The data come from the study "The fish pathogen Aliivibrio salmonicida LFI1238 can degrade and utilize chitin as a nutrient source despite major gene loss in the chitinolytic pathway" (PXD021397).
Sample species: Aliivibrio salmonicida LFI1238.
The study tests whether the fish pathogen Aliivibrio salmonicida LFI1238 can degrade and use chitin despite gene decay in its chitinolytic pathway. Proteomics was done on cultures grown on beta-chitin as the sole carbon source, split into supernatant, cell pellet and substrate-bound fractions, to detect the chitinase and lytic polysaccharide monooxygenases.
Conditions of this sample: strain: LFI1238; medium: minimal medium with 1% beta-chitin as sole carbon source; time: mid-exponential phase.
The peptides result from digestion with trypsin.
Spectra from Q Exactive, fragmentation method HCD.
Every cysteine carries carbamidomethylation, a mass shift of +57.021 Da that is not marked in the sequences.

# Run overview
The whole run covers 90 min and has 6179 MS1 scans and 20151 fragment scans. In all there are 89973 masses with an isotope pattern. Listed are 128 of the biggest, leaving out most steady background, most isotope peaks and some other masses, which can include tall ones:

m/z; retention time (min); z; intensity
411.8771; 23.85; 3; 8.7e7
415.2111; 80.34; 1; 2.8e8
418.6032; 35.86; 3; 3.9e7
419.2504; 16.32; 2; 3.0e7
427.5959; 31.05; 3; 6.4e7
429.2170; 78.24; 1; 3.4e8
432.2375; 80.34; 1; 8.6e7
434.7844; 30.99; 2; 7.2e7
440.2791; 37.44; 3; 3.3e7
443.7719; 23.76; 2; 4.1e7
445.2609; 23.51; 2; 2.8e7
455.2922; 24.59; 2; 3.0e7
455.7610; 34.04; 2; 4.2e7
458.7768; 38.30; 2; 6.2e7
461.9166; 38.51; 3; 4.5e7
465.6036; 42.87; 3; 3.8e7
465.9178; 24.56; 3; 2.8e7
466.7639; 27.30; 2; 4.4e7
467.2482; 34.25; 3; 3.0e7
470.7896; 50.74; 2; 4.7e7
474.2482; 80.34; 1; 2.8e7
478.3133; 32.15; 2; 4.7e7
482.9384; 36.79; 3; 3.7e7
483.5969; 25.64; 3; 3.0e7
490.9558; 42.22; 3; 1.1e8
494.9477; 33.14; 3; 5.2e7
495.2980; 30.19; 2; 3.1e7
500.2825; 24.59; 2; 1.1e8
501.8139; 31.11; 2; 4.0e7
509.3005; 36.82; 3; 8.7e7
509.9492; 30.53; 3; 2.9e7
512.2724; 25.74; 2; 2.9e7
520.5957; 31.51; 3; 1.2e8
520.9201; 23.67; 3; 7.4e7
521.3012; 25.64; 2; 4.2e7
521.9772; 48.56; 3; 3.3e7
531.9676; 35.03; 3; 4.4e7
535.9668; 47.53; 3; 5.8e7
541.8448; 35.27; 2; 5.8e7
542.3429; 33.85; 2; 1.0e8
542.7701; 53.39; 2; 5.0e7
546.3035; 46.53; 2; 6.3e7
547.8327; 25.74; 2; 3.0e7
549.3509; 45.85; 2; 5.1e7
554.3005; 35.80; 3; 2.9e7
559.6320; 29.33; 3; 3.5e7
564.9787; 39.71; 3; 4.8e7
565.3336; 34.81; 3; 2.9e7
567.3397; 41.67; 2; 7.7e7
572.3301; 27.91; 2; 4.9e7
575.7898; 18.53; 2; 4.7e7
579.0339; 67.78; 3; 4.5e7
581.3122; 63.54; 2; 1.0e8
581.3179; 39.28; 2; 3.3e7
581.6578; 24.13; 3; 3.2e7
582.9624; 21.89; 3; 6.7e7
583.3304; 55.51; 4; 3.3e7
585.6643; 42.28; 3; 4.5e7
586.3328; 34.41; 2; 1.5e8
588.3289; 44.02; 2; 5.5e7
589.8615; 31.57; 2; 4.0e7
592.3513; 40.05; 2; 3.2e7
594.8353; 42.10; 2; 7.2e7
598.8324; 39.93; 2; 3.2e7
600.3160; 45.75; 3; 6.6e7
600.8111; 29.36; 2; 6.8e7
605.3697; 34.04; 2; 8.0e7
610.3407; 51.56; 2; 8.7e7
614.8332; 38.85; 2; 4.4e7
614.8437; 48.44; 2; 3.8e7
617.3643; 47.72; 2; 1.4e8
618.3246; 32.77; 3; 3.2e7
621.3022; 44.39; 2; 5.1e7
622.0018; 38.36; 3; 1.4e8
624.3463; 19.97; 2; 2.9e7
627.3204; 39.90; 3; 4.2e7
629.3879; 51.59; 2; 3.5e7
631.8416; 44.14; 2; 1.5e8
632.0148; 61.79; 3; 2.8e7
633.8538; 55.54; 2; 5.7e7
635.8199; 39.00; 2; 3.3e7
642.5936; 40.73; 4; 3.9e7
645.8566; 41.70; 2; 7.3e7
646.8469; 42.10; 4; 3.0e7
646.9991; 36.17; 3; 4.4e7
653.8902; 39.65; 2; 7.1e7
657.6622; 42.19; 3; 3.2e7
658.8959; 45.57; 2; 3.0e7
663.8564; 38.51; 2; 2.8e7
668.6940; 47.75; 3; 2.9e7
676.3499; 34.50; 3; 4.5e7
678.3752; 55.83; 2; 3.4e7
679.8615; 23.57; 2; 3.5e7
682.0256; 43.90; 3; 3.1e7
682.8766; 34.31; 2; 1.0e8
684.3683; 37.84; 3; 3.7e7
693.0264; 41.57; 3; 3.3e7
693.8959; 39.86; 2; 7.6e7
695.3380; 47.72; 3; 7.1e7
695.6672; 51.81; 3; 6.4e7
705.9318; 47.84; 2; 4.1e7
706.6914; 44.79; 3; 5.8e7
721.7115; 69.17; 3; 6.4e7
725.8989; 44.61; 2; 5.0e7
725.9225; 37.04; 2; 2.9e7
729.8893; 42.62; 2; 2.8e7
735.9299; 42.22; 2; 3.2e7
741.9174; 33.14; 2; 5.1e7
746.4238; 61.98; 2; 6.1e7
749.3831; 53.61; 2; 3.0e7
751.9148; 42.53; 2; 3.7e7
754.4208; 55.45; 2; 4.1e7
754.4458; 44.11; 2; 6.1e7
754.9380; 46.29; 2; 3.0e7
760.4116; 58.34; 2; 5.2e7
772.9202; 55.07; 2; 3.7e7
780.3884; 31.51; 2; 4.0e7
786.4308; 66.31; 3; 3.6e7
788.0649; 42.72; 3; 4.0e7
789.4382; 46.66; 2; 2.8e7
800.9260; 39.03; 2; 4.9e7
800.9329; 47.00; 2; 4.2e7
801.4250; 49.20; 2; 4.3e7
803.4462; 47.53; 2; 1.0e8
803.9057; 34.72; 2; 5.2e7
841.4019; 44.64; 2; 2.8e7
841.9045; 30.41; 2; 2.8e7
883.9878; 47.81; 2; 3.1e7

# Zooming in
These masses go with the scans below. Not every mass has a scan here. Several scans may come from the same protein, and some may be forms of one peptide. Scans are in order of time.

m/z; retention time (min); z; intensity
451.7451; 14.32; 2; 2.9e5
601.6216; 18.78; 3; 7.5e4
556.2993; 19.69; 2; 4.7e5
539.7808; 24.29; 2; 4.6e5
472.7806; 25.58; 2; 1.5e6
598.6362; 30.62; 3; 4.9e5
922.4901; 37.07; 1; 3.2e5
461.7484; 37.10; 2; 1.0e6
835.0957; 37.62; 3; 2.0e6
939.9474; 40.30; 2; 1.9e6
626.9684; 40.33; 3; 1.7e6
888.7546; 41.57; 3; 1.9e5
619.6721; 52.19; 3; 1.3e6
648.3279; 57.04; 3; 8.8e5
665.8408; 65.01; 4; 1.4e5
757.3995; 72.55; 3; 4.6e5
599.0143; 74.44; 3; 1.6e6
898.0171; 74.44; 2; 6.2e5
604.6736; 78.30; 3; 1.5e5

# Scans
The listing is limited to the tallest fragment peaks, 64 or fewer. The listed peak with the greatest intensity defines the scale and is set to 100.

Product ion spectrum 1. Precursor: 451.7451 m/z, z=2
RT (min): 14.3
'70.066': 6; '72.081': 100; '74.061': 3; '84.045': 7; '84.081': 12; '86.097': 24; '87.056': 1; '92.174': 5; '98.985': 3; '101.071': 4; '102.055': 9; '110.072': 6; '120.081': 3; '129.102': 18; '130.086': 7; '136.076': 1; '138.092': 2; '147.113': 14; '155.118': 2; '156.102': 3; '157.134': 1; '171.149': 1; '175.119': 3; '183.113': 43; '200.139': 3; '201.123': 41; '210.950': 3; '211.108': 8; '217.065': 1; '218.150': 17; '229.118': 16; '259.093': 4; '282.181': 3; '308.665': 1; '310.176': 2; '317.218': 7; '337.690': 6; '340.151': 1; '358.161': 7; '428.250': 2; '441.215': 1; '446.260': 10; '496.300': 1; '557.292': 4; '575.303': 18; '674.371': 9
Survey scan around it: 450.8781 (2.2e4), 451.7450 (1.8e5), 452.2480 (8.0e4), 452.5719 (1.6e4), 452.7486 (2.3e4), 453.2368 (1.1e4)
Ions assigned:
mz,ion
72.081,imm. V
201.123,a2
129.102,y1-H2O
575.303,y5
218.150,y2
229.118,b2
147.113,y1
84.081,imm. K-NH3
446.260,y4
102.055,a1
674.371,y6
211.108,b2-H2O
84.045,imm. E-H2O
130.086,y1-NH3
358.161,internal VEE
317.218,y3
337.690,y6 2+
259.093,internal EE
557.292,y5-H2O
200.139,y2-H2O
428.250,y4-H2O
310.176,b3-H2O
340.151,internal VEE-H2O
Assignment: EVVEEVAK
Assignment confidence: 99%

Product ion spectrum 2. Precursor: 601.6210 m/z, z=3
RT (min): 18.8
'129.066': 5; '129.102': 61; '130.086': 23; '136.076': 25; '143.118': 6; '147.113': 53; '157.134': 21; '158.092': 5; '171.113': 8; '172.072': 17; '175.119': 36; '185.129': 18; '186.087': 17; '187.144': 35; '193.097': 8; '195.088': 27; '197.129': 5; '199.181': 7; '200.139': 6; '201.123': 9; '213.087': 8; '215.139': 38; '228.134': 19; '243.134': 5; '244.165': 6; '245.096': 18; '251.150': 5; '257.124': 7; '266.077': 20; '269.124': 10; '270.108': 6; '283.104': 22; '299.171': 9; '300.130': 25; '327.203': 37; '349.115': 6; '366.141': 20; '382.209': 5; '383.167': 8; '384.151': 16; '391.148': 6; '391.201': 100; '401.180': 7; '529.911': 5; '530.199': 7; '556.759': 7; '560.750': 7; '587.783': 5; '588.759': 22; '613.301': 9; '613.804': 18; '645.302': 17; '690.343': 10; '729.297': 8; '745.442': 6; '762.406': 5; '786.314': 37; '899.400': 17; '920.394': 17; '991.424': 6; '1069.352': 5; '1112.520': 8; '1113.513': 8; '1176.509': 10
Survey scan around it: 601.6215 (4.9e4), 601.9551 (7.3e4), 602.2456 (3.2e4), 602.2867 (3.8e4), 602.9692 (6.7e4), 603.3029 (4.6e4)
Ions assigned:
mz,ion
391.201,y3
129.102,y1-H2O
147.113,y1
327.203,y3-CH4SO
136.076,imm. Y
300.130,b3
130.086,y1-NH3
283.104,b3-NH3
588.759,y12 2+
228.134,internal LGG
645.302,y13 2+
186.087,internal GGA
920.394,y8
172.072,b2
384.151,b4-NH3
1176.509,y12
299.171,internal LGGA
613.301,y13-CH4SO 2+
383.167,b4-H2O
257.124,internal GGAA
401.180,b4
556.759,y12-CH4SO 2+
991.424,y9
Assignment: NGQTILGGAAGGHYDPM(ox)K
Assignment confidence: 99%

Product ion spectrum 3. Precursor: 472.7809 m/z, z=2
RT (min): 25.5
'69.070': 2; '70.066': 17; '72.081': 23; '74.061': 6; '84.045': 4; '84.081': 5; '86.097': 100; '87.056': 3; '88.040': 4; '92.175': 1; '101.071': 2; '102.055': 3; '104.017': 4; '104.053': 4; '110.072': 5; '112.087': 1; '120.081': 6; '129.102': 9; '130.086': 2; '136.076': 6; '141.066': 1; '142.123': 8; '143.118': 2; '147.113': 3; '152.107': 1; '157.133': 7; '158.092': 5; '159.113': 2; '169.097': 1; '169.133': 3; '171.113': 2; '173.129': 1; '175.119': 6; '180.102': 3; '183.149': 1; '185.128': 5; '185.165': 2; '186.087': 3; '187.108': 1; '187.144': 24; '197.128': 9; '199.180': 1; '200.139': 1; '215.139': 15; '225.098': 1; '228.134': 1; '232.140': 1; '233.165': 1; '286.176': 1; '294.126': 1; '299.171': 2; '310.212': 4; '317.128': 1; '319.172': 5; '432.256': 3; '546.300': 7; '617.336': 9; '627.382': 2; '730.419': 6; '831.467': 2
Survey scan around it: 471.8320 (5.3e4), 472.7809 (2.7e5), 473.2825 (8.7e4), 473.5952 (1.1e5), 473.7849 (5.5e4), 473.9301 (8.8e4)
Ions assigned:
mz,ion
86.097,imm. L/I
187.144,a2
215.139,b2
197.128,b2-H2O
617.336,y6
157.133,internal LA-CO
546.300,y5
175.119,y1
730.419,y7
74.061,imm. T
319.172,y3
185.128,internal LA
158.092,y1-NH3
310.212,b3-H2O
186.087,internal AN
432.256,y4
87.056,imm. N
831.467,y8
299.171,internal LAN
200.139,internal NL-CO
228.134,internal NL
112.087,imm. R-NH3
232.140,y2
286.176,internal TLA
Assignment: ITLANLSGR
Assignment confidence: 99%

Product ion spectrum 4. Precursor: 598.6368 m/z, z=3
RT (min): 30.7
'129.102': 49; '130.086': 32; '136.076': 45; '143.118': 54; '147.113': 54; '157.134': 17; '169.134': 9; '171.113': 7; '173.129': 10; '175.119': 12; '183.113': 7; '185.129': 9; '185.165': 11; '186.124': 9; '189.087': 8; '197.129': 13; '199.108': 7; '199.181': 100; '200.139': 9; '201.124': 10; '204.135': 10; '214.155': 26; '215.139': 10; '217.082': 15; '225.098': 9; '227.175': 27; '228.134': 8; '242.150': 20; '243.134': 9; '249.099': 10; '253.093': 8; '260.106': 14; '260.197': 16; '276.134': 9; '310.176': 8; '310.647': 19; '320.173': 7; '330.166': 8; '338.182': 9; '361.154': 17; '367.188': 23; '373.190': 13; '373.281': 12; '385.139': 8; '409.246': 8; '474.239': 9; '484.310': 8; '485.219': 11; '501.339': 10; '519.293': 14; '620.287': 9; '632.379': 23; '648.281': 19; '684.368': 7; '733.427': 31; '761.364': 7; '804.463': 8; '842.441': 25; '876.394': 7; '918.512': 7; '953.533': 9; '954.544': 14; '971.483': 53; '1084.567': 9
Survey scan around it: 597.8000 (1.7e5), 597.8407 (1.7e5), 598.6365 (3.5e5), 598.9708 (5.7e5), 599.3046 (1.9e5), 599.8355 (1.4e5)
Ions assigned:
mz,ion
147.113,y1
129.102,y1-H2O
136.076,imm. Y
130.086,y1-NH3
733.427,y6
632.379,y5
648.281,b5
361.154,internal TMQ
260.197,y2
373.190,internal MQL
373.281,y3
485.219,b4
501.339,y4
201.124,b2
173.129,a2
338.182,b3
620.287,a5
474.239,internal TMQL
804.463,y7
484.310,y4-NH3
761.364,b6
183.113,b2-H2O
918.512,y8
320.173,b3-H2O
876.394,b7
Assignment: LSHM(ox)YIDNATMQLIK
Assignment confidence: 99%
Probable co-eluting peptide: IIESAFQVYK, 2+, precursor 599.33. Ions: b2 227.175, y2 310.176, y3 409.246, y5 684.368, y7 842.441, y8 971.483, y9 1084.567

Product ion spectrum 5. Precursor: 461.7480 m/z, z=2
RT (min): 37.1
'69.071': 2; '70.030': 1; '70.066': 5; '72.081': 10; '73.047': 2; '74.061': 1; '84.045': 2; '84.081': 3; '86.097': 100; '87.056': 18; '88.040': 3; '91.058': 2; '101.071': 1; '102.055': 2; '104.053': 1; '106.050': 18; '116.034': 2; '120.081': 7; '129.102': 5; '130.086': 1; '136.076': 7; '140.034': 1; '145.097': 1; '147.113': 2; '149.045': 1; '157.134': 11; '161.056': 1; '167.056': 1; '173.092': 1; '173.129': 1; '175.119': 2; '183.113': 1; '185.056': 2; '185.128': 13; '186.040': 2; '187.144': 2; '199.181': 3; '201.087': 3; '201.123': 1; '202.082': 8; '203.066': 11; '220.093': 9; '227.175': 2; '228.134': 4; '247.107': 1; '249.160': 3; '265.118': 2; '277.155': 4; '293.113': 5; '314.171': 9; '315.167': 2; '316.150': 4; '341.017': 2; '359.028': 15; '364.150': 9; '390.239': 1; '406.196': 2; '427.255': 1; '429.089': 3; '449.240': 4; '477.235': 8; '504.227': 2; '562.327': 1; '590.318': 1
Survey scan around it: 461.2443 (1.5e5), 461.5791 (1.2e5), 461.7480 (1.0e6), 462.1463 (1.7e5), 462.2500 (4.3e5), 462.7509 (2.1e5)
Ions assigned:
mz,ion
86.097,imm. L/I
87.056,imm. N
106.050,y1
185.128,b2
203.066,y2-NH3
157.134,a2
220.093,y2
314.171,b3
364.150,internal AEY
202.082,y2-H2O
477.235,b4
136.076,imm. Y
293.113,internal EY
228.134,internal LN
449.240,a4
316.150,y3-NH3
277.155,internal YI
249.160,internal YI-CO
201.087,internal AE
88.040,y1-H2O
199.181,internal IL-CO
406.196,internal EYI
227.175,internal IL
84.045,imm. E-H2O
102.055,imm. E
265.118,internal EY-CO
315.167,y3-H2O
590.318,b5
390.239,internal YIL
562.327,a5
173.092,internal AE-CO
Assignment: IAEYILNS
Assignment confidence: 99%

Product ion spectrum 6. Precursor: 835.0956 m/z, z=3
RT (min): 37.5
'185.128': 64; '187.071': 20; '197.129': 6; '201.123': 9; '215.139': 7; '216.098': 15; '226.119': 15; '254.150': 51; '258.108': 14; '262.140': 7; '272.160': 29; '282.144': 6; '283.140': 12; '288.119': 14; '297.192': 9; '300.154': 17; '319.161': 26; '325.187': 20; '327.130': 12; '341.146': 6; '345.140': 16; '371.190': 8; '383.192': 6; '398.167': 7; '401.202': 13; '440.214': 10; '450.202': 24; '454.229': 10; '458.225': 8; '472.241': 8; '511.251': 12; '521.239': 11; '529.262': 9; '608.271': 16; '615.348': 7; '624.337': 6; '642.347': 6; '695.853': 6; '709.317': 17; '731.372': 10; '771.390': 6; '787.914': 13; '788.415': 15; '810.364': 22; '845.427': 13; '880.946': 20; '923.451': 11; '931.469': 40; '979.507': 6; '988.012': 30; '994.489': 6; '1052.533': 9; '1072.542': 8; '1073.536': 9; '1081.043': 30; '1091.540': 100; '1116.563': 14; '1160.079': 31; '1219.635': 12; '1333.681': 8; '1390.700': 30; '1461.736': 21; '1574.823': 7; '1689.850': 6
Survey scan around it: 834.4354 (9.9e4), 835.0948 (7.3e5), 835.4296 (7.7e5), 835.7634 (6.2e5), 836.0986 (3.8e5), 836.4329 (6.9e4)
Ions assigned:
mz,ion
1091.540,y11
185.128,b2
254.150,b3-H2O
931.469,y19 2+
1160.079,y24 2+
1081.043,y22 2+
988.012,y20 2+
1390.700,y14
272.160,b3
319.161,y3
450.202,y4
810.364,y8
1461.736,y15
880.946,y18 2+
325.187,b4-H2O
187.071,internal GE
709.317,y7
300.154,internal GEL
345.140,internal SAGE
608.271,y6
788.415,y16 2+ isotope
216.098,internal SAG
1116.563,y23 2+
288.119,internal TAD
258.108,internal AGE
787.914,y16 2+
401.202,internal GELT
845.427,y17 2+
1219.635,y12
511.251,b6-H2O
923.451,y9
521.239,y5
731.372,y15 2+
297.192,internal KPA
201.123,internal LS
529.262,b6
1052.533,y21 2+
1073.536,y11-H2O
371.190,internal AGEL
1333.681,y13
1574.823,y16
215.139,internal LT
262.140,y2
994.489,y10
1689.850,y17
642.347,b7
624.337,b7-H2O
197.129,internal LT-H2O
282.144,internal GEL-H2O
979.507,y20-NH3 2+
695.853,y14 2+
Assignment: ALSAGELTADLAGNKPALTTSAMGDK
Assignment confidence: 99%

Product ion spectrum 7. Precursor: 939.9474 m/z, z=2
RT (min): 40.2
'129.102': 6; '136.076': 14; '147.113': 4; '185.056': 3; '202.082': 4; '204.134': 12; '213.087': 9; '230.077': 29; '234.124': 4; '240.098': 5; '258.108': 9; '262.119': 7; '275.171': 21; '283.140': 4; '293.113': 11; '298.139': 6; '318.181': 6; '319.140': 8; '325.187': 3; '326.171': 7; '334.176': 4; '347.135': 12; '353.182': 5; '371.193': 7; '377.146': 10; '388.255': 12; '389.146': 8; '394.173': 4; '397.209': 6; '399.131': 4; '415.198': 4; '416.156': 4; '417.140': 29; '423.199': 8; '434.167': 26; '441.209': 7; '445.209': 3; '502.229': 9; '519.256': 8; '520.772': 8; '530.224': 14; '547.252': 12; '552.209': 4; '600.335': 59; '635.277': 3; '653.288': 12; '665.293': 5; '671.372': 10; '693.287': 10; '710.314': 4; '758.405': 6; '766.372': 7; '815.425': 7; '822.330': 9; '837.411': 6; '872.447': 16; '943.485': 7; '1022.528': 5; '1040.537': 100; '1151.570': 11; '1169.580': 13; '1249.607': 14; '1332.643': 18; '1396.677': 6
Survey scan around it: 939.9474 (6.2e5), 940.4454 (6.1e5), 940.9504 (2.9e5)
Ions assigned:
mz,ion
1040.537,y12
600.335,y6
230.077,b2
417.140,b4-NH3
434.167,b4
275.171,y3
1332.643,y14
872.447,y10
530.224,b5-NH3
136.076,imm. Y
1169.580,y13
547.252,b5
388.255,y4
204.134,y2
293.113,internal YE
1151.570,y13-H2O
377.146,b3
671.372,y7
693.287,b6-NH3
822.330,b7-NH3
213.087,internal PD
520.772,y12 2+
319.140,internal NFG
519.256,a5
815.425,y9
441.209,internal PAGGSA
262.119,internal NF
943.485,y11
326.171,internal PDI
129.102,y1-H2O
298.139,internal EPA
318.181,internal FGL
758.405,y8
397.209,internal APDI
1022.528,y12-H2O
710.314,b6
283.140,internal PAGG
416.156,b4-H2O
147.113,y1
334.176,internal GLY
202.082,a2
234.124,internal NF-CO
Assignment: DNFGLYEPAGGSAPDIAGK
Assignment confidence: 99%

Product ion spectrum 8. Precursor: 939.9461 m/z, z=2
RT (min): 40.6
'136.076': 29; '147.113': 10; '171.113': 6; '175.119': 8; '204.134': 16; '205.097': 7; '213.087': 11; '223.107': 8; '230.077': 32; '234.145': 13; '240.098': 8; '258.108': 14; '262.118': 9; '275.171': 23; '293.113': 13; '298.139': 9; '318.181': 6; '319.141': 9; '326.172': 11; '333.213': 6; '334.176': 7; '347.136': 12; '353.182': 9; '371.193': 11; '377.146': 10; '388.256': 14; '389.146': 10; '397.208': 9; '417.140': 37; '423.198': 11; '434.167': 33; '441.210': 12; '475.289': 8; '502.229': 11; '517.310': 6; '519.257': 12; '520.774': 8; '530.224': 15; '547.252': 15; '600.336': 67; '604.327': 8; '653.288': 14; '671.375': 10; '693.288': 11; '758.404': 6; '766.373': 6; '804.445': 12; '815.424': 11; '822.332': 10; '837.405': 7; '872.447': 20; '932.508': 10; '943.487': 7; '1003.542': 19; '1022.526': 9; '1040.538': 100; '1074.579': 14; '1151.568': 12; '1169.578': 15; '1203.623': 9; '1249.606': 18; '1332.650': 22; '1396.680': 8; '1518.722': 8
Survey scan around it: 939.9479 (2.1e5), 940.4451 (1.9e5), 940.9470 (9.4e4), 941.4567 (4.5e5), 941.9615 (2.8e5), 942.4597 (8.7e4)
Same precursor as scan 7 and at about the same time. Recurring here: scan 7's y8, y9, y10, y11, y12, y12 2+, y13 and y14.
Ions assigned:
mz,ion
1040.538,y12
600.336,y6
417.140,b4-NH3
434.167,b4
230.077,b2
136.076,imm. Y
275.171,y3
1332.650,y14
872.447,y10
204.134,y2
530.224,b5-NH3
547.252,b5
1169.578,y13
388.256,y4
293.113,internal YE
519.257,a5
441.210,internal PAGGSA
1151.568,y13-H2O
693.288,b6-NH3
213.087,internal PD
326.172,internal PDI
815.424,y9
822.332,b7-NH3
147.113,y1
671.375,y7
377.146,b3
262.118,internal NF
319.141,internal NFG
298.139,internal EPA
1022.526,y12-H2O
397.208,internal APDI
520.774,y12 2+
943.487,y11
205.097,internal FG
334.176,internal GLY
318.181,internal FGL
171.113,internal GL
758.404,y8
Assignment: DNFGLYEPAGGSAPDIAGK
Assignment confidence: 98%

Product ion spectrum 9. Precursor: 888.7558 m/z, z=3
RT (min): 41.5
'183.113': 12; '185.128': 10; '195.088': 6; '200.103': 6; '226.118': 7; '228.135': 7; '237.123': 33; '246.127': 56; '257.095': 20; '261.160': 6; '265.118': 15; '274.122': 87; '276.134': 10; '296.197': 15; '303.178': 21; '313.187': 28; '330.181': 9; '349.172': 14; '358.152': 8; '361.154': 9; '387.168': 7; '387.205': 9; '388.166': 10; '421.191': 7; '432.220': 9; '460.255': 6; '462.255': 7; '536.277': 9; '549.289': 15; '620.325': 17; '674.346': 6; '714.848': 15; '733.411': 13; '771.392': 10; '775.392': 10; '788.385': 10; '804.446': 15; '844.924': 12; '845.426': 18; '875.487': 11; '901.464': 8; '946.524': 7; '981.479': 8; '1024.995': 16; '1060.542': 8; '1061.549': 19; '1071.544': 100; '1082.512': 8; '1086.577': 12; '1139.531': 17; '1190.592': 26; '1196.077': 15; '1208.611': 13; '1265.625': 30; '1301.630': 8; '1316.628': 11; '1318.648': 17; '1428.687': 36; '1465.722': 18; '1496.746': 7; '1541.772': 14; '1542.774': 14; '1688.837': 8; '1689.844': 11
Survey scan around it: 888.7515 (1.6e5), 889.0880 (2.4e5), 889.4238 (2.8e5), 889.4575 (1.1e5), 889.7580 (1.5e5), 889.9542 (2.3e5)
Ions assigned:
mz,ion
1071.544,y9
274.122,b2
246.127,a2
1428.687,y12
1265.625,y11
1190.592,y10-H2O
303.178,y2
845.426,y14 2+ isotope
1139.531,y19 2+
1024.995,y17 2+
714.848,y12 2+
1196.077,y20 2+
1542.774,y13 isotope
1541.772,y13
1208.611,y10
844.924,y14 2+
1689.844,y14 isotope
771.392,y13 2+
775.392,y6
388.166,internal CLN
361.154,internal SCL
432.220,y3
536.277,y9 2+
387.205,b3
358.152,internal YGH
1082.512,y18 2+
1688.837,y14
981.479,y16 2+
901.464,y15 2+
421.191,internal CLF
228.135,internal LN
226.118,internal PQ
674.346,y5
200.103,internal QA
261.160,internal LF
195.088,internal GH
Assignment: LCLNDSCLFIYGHPQATLEEQR
Assignment confidence: 99%

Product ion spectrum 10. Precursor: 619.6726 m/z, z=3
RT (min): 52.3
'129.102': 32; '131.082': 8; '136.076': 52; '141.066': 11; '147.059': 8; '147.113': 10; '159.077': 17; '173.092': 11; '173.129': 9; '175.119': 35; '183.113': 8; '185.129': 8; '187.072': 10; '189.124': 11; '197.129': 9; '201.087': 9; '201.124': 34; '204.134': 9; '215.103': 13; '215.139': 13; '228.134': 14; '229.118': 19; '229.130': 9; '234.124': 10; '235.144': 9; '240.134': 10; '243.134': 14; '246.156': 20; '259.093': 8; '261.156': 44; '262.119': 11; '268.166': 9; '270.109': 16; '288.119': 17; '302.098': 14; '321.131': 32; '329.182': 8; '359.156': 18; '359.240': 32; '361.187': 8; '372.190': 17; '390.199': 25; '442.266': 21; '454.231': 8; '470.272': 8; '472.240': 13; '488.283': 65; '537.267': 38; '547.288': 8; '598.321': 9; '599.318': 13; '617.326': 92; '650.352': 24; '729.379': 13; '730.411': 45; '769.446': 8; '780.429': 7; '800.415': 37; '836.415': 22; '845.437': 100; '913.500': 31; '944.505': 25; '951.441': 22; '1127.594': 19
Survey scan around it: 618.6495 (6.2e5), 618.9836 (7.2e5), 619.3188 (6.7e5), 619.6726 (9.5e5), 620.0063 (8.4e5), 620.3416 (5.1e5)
Ions assigned:
mz,ion
845.437,y7
617.326,y5
488.283,y4
730.411,y6
800.415,b8
175.119,y1
201.124,internal DL-CO
359.240,y3
913.500,b9
944.505,y8
442.266,internal EALK
246.156,y2
229.118,internal DL
1127.594,b11
359.156,b4
159.077,b2
288.119,b3
270.109,b3-H2O
243.134,internal LE
729.379,b7
215.103,internal VD
599.318,y5-H2O
472.240,b5
215.139,internal LE-CO
141.066,b2-H2O
229.130,y2-NH3
201.087,internal EA
131.082,a2
259.093,internal EE
329.182,internal KEA
470.272,y4-H2O
454.231,b5-H2O
185.129,internal AL
Assignment: ASEALKEALVDLEEIAR
Assignment confidence: 99%
Probable co-eluting peptide: ATINFVGSIDGELFEGGK, 3+, precursor 618.65. Ions: y1 147.113, b2 173.092, y2 204.134, y3 261.156, y4 390.199, y5 537.267, b5 547.288, y6 650.352, y8 836.415, y9 951.441

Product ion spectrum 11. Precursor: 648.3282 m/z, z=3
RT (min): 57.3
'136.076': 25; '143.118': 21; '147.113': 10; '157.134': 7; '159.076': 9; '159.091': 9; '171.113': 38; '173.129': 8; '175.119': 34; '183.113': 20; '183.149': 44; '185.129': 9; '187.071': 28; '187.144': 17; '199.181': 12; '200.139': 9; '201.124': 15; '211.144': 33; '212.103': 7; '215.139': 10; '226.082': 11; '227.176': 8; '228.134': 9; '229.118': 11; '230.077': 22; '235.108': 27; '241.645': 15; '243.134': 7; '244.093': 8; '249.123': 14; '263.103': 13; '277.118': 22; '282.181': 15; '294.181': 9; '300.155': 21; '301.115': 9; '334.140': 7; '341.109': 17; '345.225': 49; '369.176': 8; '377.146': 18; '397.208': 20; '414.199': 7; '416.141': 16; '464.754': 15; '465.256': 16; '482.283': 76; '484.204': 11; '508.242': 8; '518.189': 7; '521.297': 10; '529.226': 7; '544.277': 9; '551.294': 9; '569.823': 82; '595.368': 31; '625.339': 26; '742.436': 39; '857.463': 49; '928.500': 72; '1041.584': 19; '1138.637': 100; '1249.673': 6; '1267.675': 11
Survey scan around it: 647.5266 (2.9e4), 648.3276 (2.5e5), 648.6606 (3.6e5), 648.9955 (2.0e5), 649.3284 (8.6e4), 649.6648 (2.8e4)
Ions assigned:
mz,ion
1138.637,y10
569.823,y10 2+
482.283,y4
928.500,y8
345.225,y3
857.463,y7
183.149,internal PL-CO
742.436,y6
171.113,b2
175.119,y1
211.144,internal PL
595.368,y5
187.071,internal GE
235.108,internal DF-CO
625.339,y11-H2O 2+
277.118,internal FE
230.077,internal ND
143.118,a2
300.155,b3
397.208,internal PLAD
1041.584,y9
377.146,internal NDF
416.141,internal GEND
465.256,y4-NH3
241.645,y4 2+
464.754,y8 2+
282.181,internal PLA
249.123,internal FE-CO
263.103,internal DF
226.082,internal EN-H2O
1267.675,y11
521.297,y9 2+
159.076,internal GE-CO
185.129,internal LA
544.277,internal PLADF
301.115,internal GEN
244.093,internal EN
334.140,internal ADF
157.134,internal LA-CO
414.199,b4
529.226,b5
1249.673,y11-H2O
Assignment: LGENDFEPLADFIHGLR
Assignment confidence: 99%

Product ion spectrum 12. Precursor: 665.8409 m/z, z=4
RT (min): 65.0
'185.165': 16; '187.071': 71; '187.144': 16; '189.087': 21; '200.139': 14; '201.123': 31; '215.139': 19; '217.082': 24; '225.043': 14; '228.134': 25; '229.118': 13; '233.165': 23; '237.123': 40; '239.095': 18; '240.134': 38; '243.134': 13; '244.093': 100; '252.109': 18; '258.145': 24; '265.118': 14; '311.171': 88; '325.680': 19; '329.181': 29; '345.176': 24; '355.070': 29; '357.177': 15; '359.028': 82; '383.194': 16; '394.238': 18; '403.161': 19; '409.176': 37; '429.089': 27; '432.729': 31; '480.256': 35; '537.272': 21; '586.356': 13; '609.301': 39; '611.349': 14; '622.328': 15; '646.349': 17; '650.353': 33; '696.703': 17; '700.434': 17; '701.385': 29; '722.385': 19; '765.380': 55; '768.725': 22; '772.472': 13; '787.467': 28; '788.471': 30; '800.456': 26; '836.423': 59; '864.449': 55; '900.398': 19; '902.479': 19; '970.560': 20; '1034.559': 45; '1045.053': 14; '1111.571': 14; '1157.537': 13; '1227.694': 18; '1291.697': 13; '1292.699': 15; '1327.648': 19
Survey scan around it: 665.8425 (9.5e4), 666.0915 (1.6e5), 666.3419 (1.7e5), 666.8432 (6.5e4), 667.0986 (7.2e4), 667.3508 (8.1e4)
Ions assigned:
mz,ion
244.093,b3
187.071,b2
765.380,y6
864.449,y7
1034.559,y9
240.134,internal GLS-H2O
409.176,y3
650.353,y5
432.729,y7 2+
329.181,a4
701.385,y6-CH4SO
800.456,y7-CH4SO
228.134,internal GLG
345.176,y3-CH4SO
258.145,internal GLS
768.725,y20 3+
537.272,y4
970.560,y9-CH4SO
325.680,y5 2+
403.161,internal SEW
1227.694,y12-CH4SO
696.703,y18 3+
646.349,y12 2+
383.194,y6 2+
1292.699,y12 isotope
357.177,b4
1291.697,y12
586.356,y5-CH4SO
Assignment: ADGLSEWVNHFISGLGLVDLKM(ox)DK
Assignment confidence: 90%

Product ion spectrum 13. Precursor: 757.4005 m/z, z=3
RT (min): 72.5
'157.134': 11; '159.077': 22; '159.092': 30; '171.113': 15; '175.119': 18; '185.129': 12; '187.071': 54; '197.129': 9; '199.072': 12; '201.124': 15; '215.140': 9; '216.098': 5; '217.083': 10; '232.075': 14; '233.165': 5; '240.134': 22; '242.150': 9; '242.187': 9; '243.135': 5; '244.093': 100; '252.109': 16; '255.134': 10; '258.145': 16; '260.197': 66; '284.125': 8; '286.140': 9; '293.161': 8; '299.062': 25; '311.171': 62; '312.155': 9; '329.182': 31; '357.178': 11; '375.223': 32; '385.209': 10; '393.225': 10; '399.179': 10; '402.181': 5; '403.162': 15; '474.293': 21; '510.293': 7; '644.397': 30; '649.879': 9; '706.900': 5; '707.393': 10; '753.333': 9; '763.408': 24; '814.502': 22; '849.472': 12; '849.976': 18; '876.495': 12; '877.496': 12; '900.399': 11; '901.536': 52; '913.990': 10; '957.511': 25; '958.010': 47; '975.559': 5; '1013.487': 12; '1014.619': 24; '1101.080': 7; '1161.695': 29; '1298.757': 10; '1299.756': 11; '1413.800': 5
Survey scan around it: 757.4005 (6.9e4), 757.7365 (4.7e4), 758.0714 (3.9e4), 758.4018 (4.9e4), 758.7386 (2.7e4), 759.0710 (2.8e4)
Against scan 12, this peptide measures about 390.15 Da lighter. The peaks in common include that scan's b2, b3 and b4. Moved by the same mass: that scan's y5 to 260.197 (y2 here), y6 to 375.223 (y3 here), y7 to 474.293 (y4 here), y9 to 644.397 (y6 here), y12 to 901.536 (y9 here).
Ions assigned:
mz,ion
244.093,b3
260.197,y2
187.071,b2
901.536,y9
958.010,y17 2+ isotope
375.223,y3
329.182,a4
644.397,y6
159.092,imm. W
1161.695,y11
957.511,y17 2+
1014.619,y10
159.077,a2
814.502,y8
240.134,internal GLS-H2O
474.293,y4
849.976,y15 2+ isotope
258.145,internal GLS
252.109,internal NH
171.113,internal GL
403.162,internal SEW
201.124,internal LS
199.072,internal SE-H2O
849.472,y15 2+
357.178,b4
1299.756,y12 isotope
913.990,y16 2+
399.179,internal NHF
385.209,internal GLVD
1298.757,y12
217.083,internal SE
286.140,internal DGL
649.879,y12 2+
242.187,y2-H2O
216.098,a3
706.900,y13 2+
Assignment: ADGLSEWVNHFISGLGLVDLK
Assignment confidence: 99%

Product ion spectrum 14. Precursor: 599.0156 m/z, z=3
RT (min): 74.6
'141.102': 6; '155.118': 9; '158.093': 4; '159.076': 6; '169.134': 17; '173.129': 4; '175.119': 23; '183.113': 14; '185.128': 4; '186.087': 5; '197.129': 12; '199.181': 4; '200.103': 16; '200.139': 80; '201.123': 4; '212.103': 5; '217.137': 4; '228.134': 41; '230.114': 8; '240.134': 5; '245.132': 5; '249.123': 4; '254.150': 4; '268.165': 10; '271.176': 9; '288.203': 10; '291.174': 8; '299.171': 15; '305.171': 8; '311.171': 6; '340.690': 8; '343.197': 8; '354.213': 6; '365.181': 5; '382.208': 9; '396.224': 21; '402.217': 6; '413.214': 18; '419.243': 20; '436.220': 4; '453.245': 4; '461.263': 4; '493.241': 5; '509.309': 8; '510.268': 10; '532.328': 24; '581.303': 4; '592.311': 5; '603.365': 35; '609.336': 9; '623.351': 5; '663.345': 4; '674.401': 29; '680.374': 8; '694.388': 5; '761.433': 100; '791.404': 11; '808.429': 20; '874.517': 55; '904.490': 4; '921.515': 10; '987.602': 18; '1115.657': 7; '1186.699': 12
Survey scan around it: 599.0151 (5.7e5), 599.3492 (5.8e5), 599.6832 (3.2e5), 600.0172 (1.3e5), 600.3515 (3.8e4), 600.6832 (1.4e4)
Ions assigned:
mz,ion
761.433,y7
200.139,a2
874.517,y8
228.134,b2
603.365,y5
674.401,y6
532.328,y4
175.119,y1
396.224,internal IANP
808.429,b8
419.243,y3
987.602,y9
413.214,b4
169.134,internal PV-CO
200.103,internal AQ
299.171,b3
183.113,internal LS-H2O
1186.699,y11
197.129,internal PV
791.404,b8-NH3
510.268,b5
921.515,b9
268.165,internal PVA
288.203,y2
609.336,b6
271.176,a3
382.208,internal ANPV
509.309,internal PVAQI
343.197,internal LSAA
680.374,b7
230.114,internal SAA
1115.657,y10
311.171,internal NPV
402.217,y3-NH3
159.076,internal SA
186.087,internal AN
245.132,internal LM
212.103,internal NP
493.241,b5-NH3
592.311,b6-NH3
185.128,internal IA
217.137,internal LM-CO
663.345,b7-NH3
904.490,b9-NH3
158.093,y1-NH3
173.129,internal LS-CO
201.123,internal LS
Assignment: NIANPVAQILSAALMLR
Assignment confidence: 99%

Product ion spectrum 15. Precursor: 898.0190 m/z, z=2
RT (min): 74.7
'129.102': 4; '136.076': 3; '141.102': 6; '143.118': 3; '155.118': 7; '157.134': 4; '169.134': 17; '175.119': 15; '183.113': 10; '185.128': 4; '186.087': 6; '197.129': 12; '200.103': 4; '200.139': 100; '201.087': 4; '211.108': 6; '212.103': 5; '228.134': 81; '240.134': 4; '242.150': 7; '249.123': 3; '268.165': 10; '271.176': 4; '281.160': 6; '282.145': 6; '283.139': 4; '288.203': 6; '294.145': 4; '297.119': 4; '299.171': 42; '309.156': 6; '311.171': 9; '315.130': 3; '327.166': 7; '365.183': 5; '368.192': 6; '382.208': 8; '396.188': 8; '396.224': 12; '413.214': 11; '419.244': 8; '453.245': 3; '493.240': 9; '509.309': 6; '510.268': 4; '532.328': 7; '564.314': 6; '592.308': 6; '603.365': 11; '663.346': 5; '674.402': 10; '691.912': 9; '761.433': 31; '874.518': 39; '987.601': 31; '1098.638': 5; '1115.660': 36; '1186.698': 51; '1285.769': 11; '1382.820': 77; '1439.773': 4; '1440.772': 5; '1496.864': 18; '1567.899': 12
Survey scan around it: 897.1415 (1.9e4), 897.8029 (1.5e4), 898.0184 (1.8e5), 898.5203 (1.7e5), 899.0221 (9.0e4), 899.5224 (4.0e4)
Same neutral mass as scan 14, in a different charge state and at about the same time. The peaks in common include that scan's y4, y5, y6, y7, y8, y9, y10 and y11.
Ions assigned:
mz,ion
200.139,a2
228.134,b2
1382.820,y13
1186.698,y11
299.171,b3
874.518,y8
1115.660,y10
761.433,y7
987.601,y9
1496.864,y14
169.134,internal PV-CO
175.119,y1
1567.899,y15
396.224,internal IANP
197.129,internal PV
603.365,y5
413.214,b4
1285.769,y12
674.402,y6
268.165,internal PVA
311.171,internal NPV
691.912,y13 2+
493.240,b5-NH3
396.188,b4-NH3
419.244,y3
382.208,internal ANPV
532.328,y4
242.150,internal QI
592.308,b6-NH3
281.160,b3-H2O
186.087,internal AN
509.309,internal PVAQI
282.145,b3-NH3
211.108,b2-NH3
288.203,y2
663.346,b7-NH3
212.103,internal NP
1098.638,y10-NH3
510.268,b5
185.128,internal IA
283.139,internal ANP
200.103,internal AQ
157.134,internal IA-CO
271.176,a3
Assignment: NIANPVAQILSAALMLR
Assignment confidence: 99%

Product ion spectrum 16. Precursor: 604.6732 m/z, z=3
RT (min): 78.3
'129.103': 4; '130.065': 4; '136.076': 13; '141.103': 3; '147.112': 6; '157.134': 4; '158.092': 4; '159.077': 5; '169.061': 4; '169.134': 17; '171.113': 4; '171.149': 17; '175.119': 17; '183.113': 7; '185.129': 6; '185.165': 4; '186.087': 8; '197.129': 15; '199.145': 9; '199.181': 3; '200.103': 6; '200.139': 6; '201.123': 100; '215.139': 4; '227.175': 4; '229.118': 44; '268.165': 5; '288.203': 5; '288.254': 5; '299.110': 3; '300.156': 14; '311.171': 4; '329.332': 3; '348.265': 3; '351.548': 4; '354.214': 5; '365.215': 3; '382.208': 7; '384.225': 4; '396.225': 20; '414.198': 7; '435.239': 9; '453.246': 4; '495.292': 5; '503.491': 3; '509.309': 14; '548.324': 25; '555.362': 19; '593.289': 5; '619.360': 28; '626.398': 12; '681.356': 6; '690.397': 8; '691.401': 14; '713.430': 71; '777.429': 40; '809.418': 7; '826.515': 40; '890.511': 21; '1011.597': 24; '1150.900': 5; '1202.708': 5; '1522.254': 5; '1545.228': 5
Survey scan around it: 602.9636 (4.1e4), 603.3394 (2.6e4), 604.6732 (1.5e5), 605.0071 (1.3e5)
Ions assigned:
mz,ion
201.123,a2
713.430,y7-CH4SO
229.118,b2
826.515,y8-CH4SO
777.429,y7
619.360,y5
548.324,y4
890.511,y8
396.225,internal IANP
555.362,y5-CH4SO
175.119,y1
169.134,internal PV-CO
197.129,internal PV
509.309,internal PVAQI
300.156,b3
691.401,y13-NH3 2+
626.398,y6-CH4SO
435.239,y3
690.397,y6
186.087,internal AN
809.418,b8
414.198,b4
382.208,internal ANPV
681.356,b7
200.103,internal AQ
185.129,internal IA
268.165,internal PVA
593.289,b6-NH3
288.203,y2
159.077,internal SA
158.092,y1-NH3
157.134,internal IA-CO
311.171,internal NPV
227.175,internal IL
171.113,internal VA
199.181,internal IL-CO
Assignment: N(deam)IANPVAQILSAALM(ox)LR
Assignment confidence: 95%

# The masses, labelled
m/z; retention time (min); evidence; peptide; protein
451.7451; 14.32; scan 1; EVVEEVAK; leuB
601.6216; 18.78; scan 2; NGQTILGGAAGGHYDPM(ox)K; sodC
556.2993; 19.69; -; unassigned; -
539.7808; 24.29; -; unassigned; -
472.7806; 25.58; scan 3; ITLANLSGR; sodC
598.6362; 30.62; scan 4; LSHM(ox)YIDNATMQLIK; leuB
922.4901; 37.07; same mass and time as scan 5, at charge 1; IAEYILNS; leuB
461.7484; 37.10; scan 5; IAEYILNS; leuB
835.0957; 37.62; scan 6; ALSAGELTADLAGNKPALTTSAMGDK; leuB
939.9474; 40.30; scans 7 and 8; DNFGLYEPAGGSAPDIAGK; leuB
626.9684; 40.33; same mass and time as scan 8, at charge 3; DNFGLYEPAGGSAPDIAGK; leuB
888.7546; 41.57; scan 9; LCLNDSCLFIYGHPQATLEEQR; astE
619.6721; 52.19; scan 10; ASEALKEALVDLEEIAR; VSAL_I2539
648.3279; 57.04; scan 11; LGENDFEPLADFIHGLR; astE
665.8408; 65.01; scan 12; ADGLSEWVNHFISGLGLVDLKM(ox)DK; VSAL_I2539
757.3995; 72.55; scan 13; ADGLSEWVNHFISGLGLVDLK; VSAL_I2539
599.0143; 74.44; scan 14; NIANPVAQILSAALMLR; leuB
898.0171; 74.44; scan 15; NIANPVAQILSAALMLR; leuB
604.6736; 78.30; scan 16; N(deam)IANPVAQILSAALM(ox)LR; leuB

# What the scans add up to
- Scans 1, 4, 5, 6, 7, 8, 14, 15 and 16: 6 peptides of 3-isopropylmalate dehydrogenase (leuB, B6ELJ9). These scans cover residues 208-215, 222-236, 276-311 and 330-363 of its 363 residues.
- Scans 2 and 3: 2 peptides of Superoxide dismutase [Cu-Zn] (sodC, B6ERD2). These scans cover residues 77-94 and 131-139 of its 170 residues.
- Scans 9 and 11: 2 peptides of Succinylglutamate desuccinylase (astE, B6EN05). These scans cover residues 79-100 and 222-238 of its 337 residues.
- Scans 10, 12 and 13: 3 peptides of UPF0149 protein VSAL_I2539 (VSAL_I2539, B6EKP3). These scans cover residues 102-142 of its 189 residues.